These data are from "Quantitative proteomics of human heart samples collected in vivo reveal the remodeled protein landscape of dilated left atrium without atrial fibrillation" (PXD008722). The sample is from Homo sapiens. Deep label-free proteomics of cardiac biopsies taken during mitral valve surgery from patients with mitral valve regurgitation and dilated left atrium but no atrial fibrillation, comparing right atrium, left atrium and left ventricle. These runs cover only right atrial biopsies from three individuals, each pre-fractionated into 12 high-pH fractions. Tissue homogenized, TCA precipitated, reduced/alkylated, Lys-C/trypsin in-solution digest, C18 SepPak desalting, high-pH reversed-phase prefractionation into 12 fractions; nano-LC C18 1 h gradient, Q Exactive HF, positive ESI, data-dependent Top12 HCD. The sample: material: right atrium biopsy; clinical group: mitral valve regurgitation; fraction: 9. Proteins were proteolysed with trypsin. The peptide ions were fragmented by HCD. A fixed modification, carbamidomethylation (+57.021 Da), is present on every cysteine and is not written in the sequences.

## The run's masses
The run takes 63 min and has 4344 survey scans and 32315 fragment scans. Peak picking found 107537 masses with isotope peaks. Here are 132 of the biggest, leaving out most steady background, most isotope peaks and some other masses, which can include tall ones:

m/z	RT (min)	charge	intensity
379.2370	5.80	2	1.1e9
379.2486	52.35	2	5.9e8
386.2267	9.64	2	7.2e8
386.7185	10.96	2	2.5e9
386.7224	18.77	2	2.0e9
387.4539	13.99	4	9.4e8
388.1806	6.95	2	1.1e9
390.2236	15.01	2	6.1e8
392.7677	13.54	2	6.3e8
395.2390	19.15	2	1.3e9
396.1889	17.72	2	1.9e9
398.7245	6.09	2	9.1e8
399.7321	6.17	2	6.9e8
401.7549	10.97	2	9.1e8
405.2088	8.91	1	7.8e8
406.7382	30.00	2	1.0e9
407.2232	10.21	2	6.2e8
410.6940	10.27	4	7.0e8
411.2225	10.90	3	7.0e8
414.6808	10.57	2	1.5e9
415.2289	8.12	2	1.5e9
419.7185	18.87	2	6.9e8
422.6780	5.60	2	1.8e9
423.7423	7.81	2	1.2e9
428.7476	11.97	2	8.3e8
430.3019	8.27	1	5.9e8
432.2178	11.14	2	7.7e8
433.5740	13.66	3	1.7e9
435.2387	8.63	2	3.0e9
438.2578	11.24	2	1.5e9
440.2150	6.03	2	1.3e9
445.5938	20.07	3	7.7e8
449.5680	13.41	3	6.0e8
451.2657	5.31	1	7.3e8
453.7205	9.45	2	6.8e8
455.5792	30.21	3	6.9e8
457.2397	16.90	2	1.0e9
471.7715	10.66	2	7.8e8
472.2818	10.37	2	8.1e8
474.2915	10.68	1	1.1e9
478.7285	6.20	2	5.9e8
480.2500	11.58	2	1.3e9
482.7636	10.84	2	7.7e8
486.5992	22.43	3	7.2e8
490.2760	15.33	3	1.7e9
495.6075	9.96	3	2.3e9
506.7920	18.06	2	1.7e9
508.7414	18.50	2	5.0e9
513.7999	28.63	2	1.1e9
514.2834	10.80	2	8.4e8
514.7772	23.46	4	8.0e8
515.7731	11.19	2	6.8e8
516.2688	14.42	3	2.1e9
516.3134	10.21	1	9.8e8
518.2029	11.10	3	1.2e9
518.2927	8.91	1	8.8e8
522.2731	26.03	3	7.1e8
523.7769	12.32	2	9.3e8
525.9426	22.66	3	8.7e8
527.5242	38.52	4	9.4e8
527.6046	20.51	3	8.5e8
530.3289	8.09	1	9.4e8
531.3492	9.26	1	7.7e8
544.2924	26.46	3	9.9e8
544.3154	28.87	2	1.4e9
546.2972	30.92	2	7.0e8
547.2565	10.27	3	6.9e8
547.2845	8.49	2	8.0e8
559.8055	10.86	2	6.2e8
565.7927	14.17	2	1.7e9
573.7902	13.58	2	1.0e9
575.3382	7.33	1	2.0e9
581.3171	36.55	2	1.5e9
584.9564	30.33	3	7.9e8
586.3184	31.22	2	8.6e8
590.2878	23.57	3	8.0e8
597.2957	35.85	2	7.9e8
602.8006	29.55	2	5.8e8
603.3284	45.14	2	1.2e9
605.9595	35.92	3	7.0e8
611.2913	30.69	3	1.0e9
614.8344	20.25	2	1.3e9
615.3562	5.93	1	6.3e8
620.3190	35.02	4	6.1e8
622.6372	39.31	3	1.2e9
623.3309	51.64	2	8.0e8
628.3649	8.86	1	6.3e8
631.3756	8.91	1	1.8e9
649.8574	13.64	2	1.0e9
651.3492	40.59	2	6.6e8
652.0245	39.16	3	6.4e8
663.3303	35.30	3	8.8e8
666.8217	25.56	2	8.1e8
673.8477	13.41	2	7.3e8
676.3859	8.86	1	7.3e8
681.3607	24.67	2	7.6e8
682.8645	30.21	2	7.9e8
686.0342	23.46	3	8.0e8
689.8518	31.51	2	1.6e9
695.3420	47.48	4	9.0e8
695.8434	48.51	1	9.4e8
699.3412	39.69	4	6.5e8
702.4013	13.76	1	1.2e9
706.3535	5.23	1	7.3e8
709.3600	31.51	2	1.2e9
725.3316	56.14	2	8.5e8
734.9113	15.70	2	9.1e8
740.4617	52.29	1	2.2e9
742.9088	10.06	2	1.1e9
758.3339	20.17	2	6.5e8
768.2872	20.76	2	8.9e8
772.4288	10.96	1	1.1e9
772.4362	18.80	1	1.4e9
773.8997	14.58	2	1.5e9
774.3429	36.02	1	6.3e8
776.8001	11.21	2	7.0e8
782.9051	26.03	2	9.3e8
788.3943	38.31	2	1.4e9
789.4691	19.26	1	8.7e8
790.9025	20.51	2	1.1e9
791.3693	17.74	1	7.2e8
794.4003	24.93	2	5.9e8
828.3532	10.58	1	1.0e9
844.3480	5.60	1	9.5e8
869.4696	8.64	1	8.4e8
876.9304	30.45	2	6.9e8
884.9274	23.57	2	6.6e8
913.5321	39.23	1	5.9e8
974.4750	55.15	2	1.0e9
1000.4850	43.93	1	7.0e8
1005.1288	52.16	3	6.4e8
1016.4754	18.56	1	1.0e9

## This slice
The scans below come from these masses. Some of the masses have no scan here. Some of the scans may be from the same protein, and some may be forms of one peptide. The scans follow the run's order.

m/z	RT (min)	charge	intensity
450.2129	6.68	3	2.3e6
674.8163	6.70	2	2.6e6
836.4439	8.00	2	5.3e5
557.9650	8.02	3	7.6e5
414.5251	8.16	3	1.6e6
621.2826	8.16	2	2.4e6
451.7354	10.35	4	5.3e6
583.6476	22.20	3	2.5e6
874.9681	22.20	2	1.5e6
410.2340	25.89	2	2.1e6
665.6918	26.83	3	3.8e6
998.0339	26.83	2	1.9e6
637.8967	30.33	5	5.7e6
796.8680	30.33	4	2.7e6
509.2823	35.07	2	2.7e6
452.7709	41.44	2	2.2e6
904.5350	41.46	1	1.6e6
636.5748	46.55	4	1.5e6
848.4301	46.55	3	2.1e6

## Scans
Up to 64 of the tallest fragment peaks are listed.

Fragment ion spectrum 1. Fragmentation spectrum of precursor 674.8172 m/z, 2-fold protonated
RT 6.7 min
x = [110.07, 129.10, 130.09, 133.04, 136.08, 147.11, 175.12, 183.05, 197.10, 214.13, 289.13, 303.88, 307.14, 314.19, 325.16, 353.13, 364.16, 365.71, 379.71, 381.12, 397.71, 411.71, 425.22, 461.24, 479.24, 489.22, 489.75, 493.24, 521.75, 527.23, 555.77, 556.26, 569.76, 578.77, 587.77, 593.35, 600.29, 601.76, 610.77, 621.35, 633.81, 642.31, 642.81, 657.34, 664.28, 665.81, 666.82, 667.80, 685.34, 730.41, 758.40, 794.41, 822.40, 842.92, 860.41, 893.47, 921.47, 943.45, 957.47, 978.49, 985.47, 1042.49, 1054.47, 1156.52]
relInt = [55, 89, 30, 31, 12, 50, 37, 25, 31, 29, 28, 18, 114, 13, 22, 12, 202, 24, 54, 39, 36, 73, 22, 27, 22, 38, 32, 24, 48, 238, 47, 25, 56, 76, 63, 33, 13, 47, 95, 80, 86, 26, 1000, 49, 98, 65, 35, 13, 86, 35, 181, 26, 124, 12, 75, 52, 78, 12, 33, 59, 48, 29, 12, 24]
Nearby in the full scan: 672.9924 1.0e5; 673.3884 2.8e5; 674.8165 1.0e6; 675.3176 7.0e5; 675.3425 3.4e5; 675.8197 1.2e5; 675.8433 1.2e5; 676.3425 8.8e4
Annotated peaks:
ion	m/z
H immonium	110.07
y1-H2O	129.10
y1-NH3	130.09
C(cam) immonium	133.04
Y immonium	136.08
y1	147.11
b2-NH3	197.10
b2	214.13
y2-H2O	289.13
y2	307.14
a3	314.19
b3-NH3	325.16
y3	364.16
internal YGC	381.12
b7^2+	411.71
b4-CH4SO	425.22
b4	489.22
b8^2+	493.24
b9^2+	521.75
y4	527.23
b10^2+	601.76
b6-CH4SO	621.35
precursor-CH4SO^2+	642.81
a6	657.34
y5	664.28
precursor-H2O^2+	665.81
b6	685.34
b7-CH4SO	758.40
a7	794.41
b7	822.40
y7	860.41
b8-CH4SO	921.47
y8-CH4SO	943.45
a8	957.47
b9-CH4SO	978.49
b8	985.47
b9	1042.49
Suggested sequence: GRQM(ox)PVHYGCK (prob. 0.99)
Protein: 2-oxoisovalerate dehydrogenase subunit alpha, mitochondrial (BCKDHA, P12694)

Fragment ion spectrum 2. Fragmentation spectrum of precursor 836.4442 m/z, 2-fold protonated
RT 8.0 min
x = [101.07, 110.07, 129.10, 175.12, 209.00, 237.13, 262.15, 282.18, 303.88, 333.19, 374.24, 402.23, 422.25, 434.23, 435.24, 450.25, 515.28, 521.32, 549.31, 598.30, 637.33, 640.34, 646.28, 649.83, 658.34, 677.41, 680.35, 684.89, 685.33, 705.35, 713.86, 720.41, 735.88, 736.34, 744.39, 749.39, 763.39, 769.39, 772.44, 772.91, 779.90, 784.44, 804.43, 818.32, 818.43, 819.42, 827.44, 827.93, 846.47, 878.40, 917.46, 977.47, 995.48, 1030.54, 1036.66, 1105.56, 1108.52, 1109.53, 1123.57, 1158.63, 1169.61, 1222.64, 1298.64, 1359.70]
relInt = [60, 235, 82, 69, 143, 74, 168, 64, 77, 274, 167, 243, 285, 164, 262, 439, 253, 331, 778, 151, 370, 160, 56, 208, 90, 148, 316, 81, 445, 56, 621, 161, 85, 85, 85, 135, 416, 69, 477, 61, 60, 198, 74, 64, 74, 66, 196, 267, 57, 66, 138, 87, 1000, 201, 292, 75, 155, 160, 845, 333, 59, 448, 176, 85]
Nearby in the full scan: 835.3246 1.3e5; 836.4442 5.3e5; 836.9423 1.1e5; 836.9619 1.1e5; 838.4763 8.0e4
Annotated peaks:
ion	m/z
Q immonium	101.07
H immonium	110.07
y1-H2O	129.10
internal HV	237.13
y3	374.24
a4	422.25
b4	450.25
a5	521.32
b5	549.31
y5	640.34
b11^2+	649.83
b6	677.41
y11^2+	680.35
b12-NH3^2+	705.35
b12^2+	713.86
y12-NH3^2+	735.88
y12^2+	744.39
b13^2+	763.39
y6	769.39
y13^2+	779.90
precursor-H2O^2+	827.44
precursor-NH3^2+	827.93
y8-H2O	977.47
y8	995.48
y9-H2O	1105.56
y9	1123.57
b10	1169.61
y10	1222.64
b11	1298.64
y11	1359.70
Suggested sequence: LAQHVKPEEHEQVK (prob. 0.99)
Protein: Uveal autoantigen with coiled-coil domains and ankyrin repeats (UACA, Q9BZF9)

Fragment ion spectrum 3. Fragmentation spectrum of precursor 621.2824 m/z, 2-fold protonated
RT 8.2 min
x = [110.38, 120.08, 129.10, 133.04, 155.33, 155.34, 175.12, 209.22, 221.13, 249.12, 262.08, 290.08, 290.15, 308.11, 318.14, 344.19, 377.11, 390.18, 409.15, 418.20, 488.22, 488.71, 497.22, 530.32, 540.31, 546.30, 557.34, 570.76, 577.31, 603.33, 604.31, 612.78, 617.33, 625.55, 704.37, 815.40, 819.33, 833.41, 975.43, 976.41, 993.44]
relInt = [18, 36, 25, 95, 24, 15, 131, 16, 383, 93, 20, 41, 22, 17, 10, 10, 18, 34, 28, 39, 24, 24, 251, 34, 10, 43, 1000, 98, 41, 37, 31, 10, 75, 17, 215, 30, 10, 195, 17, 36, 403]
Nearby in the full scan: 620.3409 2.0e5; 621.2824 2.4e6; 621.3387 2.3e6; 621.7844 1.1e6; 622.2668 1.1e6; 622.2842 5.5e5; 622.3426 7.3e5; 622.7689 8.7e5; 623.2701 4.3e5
Annotated peaks:
ion	m/z
F immonium	120.08
C(cam) immonium	133.04
y1	175.12
a2	221.13
b2	249.12
internal CE-CO	262.08
internal CE	290.08
y2	290.15
internal FC	308.11
internal CES	377.11
b3	409.15
y3	418.20
y8-H2O^2+	488.22
y8-NH3^2+	488.71
y8^2+	497.22
y4	546.30
y9^2+	570.76
y5	617.33
y6	704.37
y7-H2O	815.40
y7	833.41
y8-H2O	975.43
y8-NH3	976.41
y8	993.44
Suggested sequence: TFCESAKQDR (prob. 0.99)
Protein: Uveal autoantigen with coiled-coil domains and ankyrin repeats (UACA, Q9BZF9)

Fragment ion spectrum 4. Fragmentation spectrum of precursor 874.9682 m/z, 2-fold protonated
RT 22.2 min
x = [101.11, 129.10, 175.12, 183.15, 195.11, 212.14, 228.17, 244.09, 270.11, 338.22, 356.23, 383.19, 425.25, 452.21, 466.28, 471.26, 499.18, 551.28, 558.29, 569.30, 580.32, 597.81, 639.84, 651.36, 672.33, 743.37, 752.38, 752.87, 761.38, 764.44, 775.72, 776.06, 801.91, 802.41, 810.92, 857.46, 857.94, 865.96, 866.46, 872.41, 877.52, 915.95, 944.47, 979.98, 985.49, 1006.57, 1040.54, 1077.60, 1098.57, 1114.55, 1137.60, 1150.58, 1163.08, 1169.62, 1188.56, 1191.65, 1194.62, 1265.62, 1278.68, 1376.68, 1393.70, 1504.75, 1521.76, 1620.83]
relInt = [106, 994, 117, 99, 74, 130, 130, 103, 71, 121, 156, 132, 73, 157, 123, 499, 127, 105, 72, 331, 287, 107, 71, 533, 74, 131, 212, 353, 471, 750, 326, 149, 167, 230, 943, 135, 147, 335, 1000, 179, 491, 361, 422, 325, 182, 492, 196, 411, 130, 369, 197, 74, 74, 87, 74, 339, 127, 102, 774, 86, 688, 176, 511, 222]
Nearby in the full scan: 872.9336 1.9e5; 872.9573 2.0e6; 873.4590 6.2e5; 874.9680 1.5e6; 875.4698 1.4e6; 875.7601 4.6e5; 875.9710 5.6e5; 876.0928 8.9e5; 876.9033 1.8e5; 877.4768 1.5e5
Annotated peaks:
ion	m/z
a1	101.11
y1-H2O	129.10
b2	228.17
internal QD	244.09
b3-H2O	338.22
b3	356.23
y3	466.28
b4	471.26
b5	558.29
y4	580.32
y11^2+	639.84
y5	651.36
b6	672.33
b7	743.37
y13-H2O^2+	752.38
y13-NH3^2+	752.87
y13^2+	761.38
y6	764.44
b14^2+	801.91
y14-NH3^2+	802.41
y14^2+	810.92
precursor-H2O^2+	865.96
precursor-NH3^2+	866.46
b8	872.41
y7	877.52
b9	985.49
y8	1006.57
y9	1077.60
b10	1098.57
b11	1169.62
y10	1191.65
y11	1278.68
y12-NH3	1376.68
y12	1393.70
y13-NH3	1504.75
y13	1521.76
y14	1620.83
Suggested sequence: KVQDSNAEILANYRK (prob. 0.99)
Protein: Uveal autoantigen with coiled-coil domains and ankyrin repeats (UACA, Q9BZF9)

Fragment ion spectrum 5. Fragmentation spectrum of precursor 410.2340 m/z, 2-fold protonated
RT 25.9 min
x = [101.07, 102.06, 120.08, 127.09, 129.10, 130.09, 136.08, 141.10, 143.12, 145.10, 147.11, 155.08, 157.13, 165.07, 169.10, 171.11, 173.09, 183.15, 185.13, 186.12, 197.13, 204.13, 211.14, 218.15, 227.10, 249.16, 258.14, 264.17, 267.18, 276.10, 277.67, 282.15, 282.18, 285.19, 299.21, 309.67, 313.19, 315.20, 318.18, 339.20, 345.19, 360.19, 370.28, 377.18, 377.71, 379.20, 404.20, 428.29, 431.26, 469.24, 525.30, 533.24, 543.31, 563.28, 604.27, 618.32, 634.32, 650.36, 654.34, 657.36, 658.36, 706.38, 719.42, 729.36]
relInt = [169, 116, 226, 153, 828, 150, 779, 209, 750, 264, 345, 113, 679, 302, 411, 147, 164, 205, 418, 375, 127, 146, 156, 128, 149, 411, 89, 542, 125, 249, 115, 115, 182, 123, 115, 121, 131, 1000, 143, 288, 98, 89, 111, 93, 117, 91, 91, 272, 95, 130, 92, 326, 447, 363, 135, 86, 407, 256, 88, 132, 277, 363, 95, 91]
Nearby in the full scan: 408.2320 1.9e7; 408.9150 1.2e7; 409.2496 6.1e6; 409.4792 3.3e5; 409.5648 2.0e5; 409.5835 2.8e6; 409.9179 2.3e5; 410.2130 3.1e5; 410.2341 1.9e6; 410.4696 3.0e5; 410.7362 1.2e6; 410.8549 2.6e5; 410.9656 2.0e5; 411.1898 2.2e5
Annotated peaks:
ion	m/z
y1-H2O	129.10
y1-NH3	130.09
Y immonium	136.08
y1	147.11
y2	218.15
a2	249.16
internal LPA	282.18
y3	315.20
y4	428.29
y5-H2O	525.30
y5	543.31
y6	706.38
Suggested sequence: LYDLPAK (prob. 0.99)
Protein: Nesprin-1 (SYNE1, Q8NF91)

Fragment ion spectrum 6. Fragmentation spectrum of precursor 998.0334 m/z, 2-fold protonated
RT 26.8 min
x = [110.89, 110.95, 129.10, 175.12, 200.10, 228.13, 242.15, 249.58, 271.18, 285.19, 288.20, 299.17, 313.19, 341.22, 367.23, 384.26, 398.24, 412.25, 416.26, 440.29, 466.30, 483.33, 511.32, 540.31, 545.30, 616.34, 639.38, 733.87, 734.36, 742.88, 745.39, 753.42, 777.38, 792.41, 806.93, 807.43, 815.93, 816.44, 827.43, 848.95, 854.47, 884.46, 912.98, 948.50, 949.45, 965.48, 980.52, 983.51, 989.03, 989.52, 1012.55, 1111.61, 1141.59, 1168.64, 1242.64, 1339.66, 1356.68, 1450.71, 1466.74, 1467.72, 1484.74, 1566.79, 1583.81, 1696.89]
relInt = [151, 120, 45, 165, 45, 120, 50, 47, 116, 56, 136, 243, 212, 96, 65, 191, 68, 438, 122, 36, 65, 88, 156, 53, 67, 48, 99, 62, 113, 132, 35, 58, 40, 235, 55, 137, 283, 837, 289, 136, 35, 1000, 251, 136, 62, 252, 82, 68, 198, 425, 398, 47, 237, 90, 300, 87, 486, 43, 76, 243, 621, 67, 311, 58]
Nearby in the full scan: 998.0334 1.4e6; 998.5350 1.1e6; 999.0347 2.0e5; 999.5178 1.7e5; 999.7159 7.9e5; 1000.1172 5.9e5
Annotated peaks:
ion	m/z
y1	175.12
internal AGA	200.10
b3	228.13
internal QL	242.15
y2-NH3	271.18
y2	288.20
b4	299.17
internal AGAL	313.19
internal LVQ	341.22
a5	384.26
b5	412.25
y3	416.26
a6	483.33
b6	511.32
y4	545.30
y5	616.34
b7	639.38
y13-H2O^2+	733.87
y13-NH3^2+	734.36
y13^2+	742.88
b8	753.42
y14^2+	792.41
y7	827.43
y15^2+	848.95
b9	854.47
y8	884.46
y17^2+	912.98
y18^2+	948.50
b10	983.51
precursor-H2O^2+	989.03
precursor-NH3^2+	989.52
y9	1012.55
b11	1111.61
y10	1141.59
b12	1168.64
y11	1242.64
y12-NH3	1339.66
y12	1356.68
y13-H2O	1466.74
y13-NH3	1467.72
y13	1484.74
y14-NH3	1566.79
y14	1583.81
y15	1696.89
Suggested sequence: VAGALVQNTEKGPNAEQLR (prob. 0.99)
Protein: Serine/threonine-protein phosphatase 6 regulatory subunit 1 (PPP6R1, Q9UPN7)

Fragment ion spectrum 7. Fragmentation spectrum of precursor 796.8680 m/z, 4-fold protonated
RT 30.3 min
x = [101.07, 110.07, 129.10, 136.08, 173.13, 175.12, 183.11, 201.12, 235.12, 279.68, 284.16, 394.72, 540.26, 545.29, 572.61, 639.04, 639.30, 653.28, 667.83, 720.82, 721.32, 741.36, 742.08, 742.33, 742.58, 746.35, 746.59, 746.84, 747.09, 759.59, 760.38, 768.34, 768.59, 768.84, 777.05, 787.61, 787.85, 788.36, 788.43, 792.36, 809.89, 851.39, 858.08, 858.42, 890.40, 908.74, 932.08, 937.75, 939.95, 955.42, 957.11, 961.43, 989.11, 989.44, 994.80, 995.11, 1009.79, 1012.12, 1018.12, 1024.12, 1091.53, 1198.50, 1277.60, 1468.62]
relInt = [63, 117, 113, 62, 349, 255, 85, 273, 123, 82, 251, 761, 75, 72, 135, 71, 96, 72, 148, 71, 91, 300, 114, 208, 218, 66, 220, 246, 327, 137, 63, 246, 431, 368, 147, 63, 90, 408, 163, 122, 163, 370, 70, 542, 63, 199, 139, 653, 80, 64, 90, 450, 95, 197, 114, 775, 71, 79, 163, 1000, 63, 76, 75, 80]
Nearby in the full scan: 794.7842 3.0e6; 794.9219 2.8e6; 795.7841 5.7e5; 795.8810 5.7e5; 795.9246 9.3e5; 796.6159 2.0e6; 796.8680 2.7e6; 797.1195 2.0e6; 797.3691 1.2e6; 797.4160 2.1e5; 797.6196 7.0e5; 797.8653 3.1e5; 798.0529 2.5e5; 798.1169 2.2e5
Annotated peaks:
ion	m/z
H immonium	110.07
Y immonium	136.08
a2	173.13
y1	175.12
b2-H2O	183.11
b2	201.12
internal PH	235.12
y4^2+	279.68
b3-H2O	284.16
y6^2+	394.72
y13^3+	540.26
y14^3+	572.61
b12^2+	653.28
y11^2+	667.83
y24^4+	721.32
y12^2+	741.36
y25^4+	746.59
y25^4+ 13C	746.84
y25^4+ 13C2	747.09
y26^4+	768.34
y26^4+ 13C	768.59
y26^4+ 13C2	768.84
y6	788.43
precursor-NH3^4+	792.36
y13^2+	809.89
y20^3+	851.39
y14^2+	858.42
y22^3+	908.74
y23^3+	937.75
y15^2+	939.95
y24^3+	961.43
y25^3+	995.11
y26^3+	1024.12
b21^2+	1198.50
b13	1468.62
Suggested sequence: ISTASGDGRHYCYPHFTCAVDTENIRR selected as M+1 (prob. 0.99)
Protein: Guanine nucleotide-binding protein G(s) subunit alpha isoforms short (GNAS, P63092)

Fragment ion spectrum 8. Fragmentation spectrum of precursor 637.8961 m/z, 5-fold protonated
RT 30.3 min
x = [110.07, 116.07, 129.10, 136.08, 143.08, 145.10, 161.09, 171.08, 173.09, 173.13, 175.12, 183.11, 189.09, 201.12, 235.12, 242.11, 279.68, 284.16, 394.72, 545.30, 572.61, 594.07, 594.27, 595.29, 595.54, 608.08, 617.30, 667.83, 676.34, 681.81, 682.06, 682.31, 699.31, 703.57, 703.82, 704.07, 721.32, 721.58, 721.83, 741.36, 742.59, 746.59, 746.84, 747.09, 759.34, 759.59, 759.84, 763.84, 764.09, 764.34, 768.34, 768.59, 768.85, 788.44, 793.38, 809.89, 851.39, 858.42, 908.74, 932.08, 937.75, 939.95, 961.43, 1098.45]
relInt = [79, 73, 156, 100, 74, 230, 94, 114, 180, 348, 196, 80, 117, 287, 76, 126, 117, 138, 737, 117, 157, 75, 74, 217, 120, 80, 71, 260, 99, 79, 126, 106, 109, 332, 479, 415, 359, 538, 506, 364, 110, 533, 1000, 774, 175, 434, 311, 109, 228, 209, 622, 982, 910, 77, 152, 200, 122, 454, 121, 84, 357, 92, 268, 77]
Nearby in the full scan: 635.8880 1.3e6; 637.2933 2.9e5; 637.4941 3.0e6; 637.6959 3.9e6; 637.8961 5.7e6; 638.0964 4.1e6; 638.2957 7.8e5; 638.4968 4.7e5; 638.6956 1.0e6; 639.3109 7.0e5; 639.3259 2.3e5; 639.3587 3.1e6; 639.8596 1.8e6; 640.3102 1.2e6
Annotated peaks:
ion	m/z
H immonium	110.07
Y immonium	136.08
a2	173.13
y1	175.12
b2-H2O	183.11
b2	201.12
y4^2+	279.68
b3-H2O	284.16
y6^2+	394.72
y14^3+	572.61
y10^2+	617.30
y11^2+	667.83
y12^2+	741.36
y6	788.44
y13^2+	809.89
y20^3+	851.39
y14^2+	858.42
y22^3+	908.74
y23^3+	937.75
y15^2+	939.95
y24^3+	961.43
Suggested sequence: ISTASGDGRHYCYPHFTCAVDTENIRR selected as M+2 (prob. 0.99)
Protein: Guanine nucleotide-binding protein G(s) subunit alpha isoforms short (GNAS, P63092)

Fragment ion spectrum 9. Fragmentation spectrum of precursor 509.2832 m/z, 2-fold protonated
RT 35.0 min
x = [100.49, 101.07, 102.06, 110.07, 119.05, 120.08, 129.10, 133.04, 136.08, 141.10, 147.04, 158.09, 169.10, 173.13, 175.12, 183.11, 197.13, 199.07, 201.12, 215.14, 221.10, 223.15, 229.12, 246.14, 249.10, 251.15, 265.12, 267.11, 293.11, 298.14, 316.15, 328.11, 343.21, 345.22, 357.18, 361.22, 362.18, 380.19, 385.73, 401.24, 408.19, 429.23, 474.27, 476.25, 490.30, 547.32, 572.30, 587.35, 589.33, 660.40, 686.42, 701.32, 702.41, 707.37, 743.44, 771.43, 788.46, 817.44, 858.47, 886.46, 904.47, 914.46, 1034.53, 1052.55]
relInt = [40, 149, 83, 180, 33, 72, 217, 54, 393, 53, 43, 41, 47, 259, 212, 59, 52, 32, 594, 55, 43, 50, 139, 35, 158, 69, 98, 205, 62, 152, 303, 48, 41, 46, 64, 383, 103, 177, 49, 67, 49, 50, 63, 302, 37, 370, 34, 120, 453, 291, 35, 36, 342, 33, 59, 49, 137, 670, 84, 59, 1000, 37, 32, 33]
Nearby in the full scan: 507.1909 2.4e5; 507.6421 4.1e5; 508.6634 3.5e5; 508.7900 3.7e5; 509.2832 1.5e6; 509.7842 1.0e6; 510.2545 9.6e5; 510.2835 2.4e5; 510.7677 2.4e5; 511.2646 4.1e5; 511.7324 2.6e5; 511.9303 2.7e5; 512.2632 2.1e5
Annotated peaks:
ion	m/z
y1-NH3	158.09
a2	173.13
y1	175.12
b2-H2O	183.11
b2	201.12
internal DI	229.12
b3-H2O	298.14
b3	316.15
y3-H2O	343.21
y3	361.22
a4	401.24
b4	429.23
y4	476.25
y5-NH3	572.30
y5	589.33
y6	702.41
y7	817.44
y8-H2O	886.46
y8	904.47
Suggested sequence: ISDILN(deam)SVR (prob. 0.99)
Protein: Calcium/calmodulin-dependent protein kinase type II subunit beta (CAMK2B, Q13554)

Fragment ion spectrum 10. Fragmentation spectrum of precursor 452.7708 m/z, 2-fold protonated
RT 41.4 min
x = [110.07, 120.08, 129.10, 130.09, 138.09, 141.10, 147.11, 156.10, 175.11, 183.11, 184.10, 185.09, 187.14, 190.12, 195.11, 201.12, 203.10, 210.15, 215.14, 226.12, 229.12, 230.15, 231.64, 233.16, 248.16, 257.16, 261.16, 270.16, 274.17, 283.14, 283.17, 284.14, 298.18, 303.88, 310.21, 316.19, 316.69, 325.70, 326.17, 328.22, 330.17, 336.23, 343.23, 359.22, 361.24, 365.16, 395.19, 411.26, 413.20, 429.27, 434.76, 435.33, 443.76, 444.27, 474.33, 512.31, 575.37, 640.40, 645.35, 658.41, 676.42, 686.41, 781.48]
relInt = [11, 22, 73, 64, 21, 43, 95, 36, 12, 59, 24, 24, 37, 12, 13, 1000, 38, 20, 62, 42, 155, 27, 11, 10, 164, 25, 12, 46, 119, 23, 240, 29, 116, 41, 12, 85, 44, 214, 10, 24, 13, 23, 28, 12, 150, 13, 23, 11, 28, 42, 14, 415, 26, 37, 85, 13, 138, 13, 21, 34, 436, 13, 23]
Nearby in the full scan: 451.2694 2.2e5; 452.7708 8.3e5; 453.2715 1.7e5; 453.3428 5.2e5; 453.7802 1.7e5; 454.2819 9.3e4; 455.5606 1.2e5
Annotated peaks:
ion	m/z
y1-H2O	129.10
y1-NH3	130.09
y1	147.11
internal TT-CO	175.11
internal TT-H2O	185.09
internal LT-CO	187.14
a2	201.12
internal TT	203.10
internal LT	215.14
b2	229.12
y2-H2O	230.15
y2	248.16
internal LTT-H2O	298.18
internal TIL-H2O	310.21
internal LTT	316.19
internal TIL	328.22
b3	330.17
y3-H2O	343.23
y3	361.24
b4-H2O	413.20
internal LTTI	429.27
precursor-H2O^2+	443.76
y4	474.33
y5	575.37
y6-H2O	658.41
y6	676.42
Suggested sequence: DLTTILTK (prob. 0.99)
Protein: Nesprin-1 (SYNE1, Q8NF91)

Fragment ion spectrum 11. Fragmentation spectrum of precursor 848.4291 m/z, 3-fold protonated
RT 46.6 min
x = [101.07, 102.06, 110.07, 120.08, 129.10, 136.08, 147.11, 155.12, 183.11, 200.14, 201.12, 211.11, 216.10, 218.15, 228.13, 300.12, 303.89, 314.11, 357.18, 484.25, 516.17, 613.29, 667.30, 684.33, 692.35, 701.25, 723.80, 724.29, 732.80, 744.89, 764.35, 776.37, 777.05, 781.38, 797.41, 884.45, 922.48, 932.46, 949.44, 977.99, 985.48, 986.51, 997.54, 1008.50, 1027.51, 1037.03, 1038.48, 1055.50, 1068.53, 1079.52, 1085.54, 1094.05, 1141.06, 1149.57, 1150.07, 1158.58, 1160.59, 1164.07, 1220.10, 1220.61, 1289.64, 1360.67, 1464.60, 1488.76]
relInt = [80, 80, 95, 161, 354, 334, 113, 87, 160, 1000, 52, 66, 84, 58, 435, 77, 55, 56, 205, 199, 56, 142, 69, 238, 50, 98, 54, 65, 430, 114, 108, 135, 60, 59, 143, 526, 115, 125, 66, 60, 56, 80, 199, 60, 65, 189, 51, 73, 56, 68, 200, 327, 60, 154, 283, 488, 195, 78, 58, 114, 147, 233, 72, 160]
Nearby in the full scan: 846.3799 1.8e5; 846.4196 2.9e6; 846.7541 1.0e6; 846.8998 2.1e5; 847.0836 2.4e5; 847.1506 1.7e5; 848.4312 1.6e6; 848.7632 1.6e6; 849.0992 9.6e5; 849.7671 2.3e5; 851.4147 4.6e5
Annotated peaks:
ion	m/z
Q immonium	101.07
E immonium	102.06
H immonium	110.07
y1-H2O	129.10
Y immonium	136.08
y1	147.11
a2	200.14
y2-NH3	201.12
b2-NH3	211.11
internal NT	216.10
y2	218.15
b2	228.13
b3	357.18
y4	484.25
y5	613.29
y6-NH3	667.30
y6	684.33
b12^2+	692.35
y13^2+	744.89
y7	797.41
y8	884.45
y16^2+	922.48
y17-NH3^2+	977.99
y17^2+	986.51
y9	997.54
y18^2+	1037.03
b9-NH3	1038.48
y19-NH3^2+	1085.54
y19^2+	1094.05
y20-H2O^2+	1149.57
y20-NH3^2+	1150.07
y20^2+	1158.58
y10	1160.59
y11	1289.64
y12	1360.67
y13	1488.76
Suggested sequence: NLENTQNQIKAEYISLAEHEAK (prob. 0.99)
Protein: Uveal autoantigen with coiled-coil domains and ankyrin repeats (UACA, Q9BZF9)

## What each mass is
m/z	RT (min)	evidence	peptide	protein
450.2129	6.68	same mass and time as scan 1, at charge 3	GRQM(ox)PVHYGCK	BCKDHA
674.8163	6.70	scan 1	GRQM(ox)PVHYGCK	BCKDHA
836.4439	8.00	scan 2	LAQHVKPEEHEQVK	UACA
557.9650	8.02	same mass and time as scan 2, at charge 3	LAQHVKPEEHEQVK	UACA
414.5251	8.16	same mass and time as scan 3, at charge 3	TFCESAKQDR	UACA
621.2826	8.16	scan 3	TFCESAKQDR	UACA
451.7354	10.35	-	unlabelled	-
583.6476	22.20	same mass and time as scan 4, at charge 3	KVQDSNAEILANYRK	UACA
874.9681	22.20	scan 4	KVQDSNAEILANYRK	UACA
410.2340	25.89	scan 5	LYDLPAK	SYNE1
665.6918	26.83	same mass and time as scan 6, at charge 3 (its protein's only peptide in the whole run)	VAGALVQNTEKGPNAEQLR	PPP6R1 (rests on one peptide)
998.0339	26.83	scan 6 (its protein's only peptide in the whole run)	VAGALVQNTEKGPNAEQLR	PPP6R1 (rests on one peptide)
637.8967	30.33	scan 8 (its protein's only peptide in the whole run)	ISTASGDGRHYCYPHFTCAVDTENIRR selected as M+2	GNAS (rests on one peptide)
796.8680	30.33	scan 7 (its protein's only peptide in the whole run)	ISTASGDGRHYCYPHFTCAVDTENIRR selected as M+1	GNAS (rests on one peptide)
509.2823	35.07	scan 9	ISDILN(deam)SVR	CAMK2B
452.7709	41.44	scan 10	DLTTILTK	SYNE1
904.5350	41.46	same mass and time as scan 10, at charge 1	DLTTILTK	SYNE1
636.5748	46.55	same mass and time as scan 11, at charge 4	NLENTQNQIKAEYISLAEHEAK	UACA
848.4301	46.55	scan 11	NLENTQNQIKAEYISLAEHEAK	UACA

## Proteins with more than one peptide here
- Scans 2, 3, 4 and 11: 4 peptides of Uveal autoantigen with coiled-coil domains and ankyrin repeats (UACA, Q9BZF9). These scans cover residues 451-460, 678-691, 910-931 and 941-955 of its 1416 residues.
- Scans 5 and 10: 2 peptides of Nesprin-1 (SYNE1, Q8NF91). These scans cover residues 3203-3209 and 5440-5447 of its 8797 residues.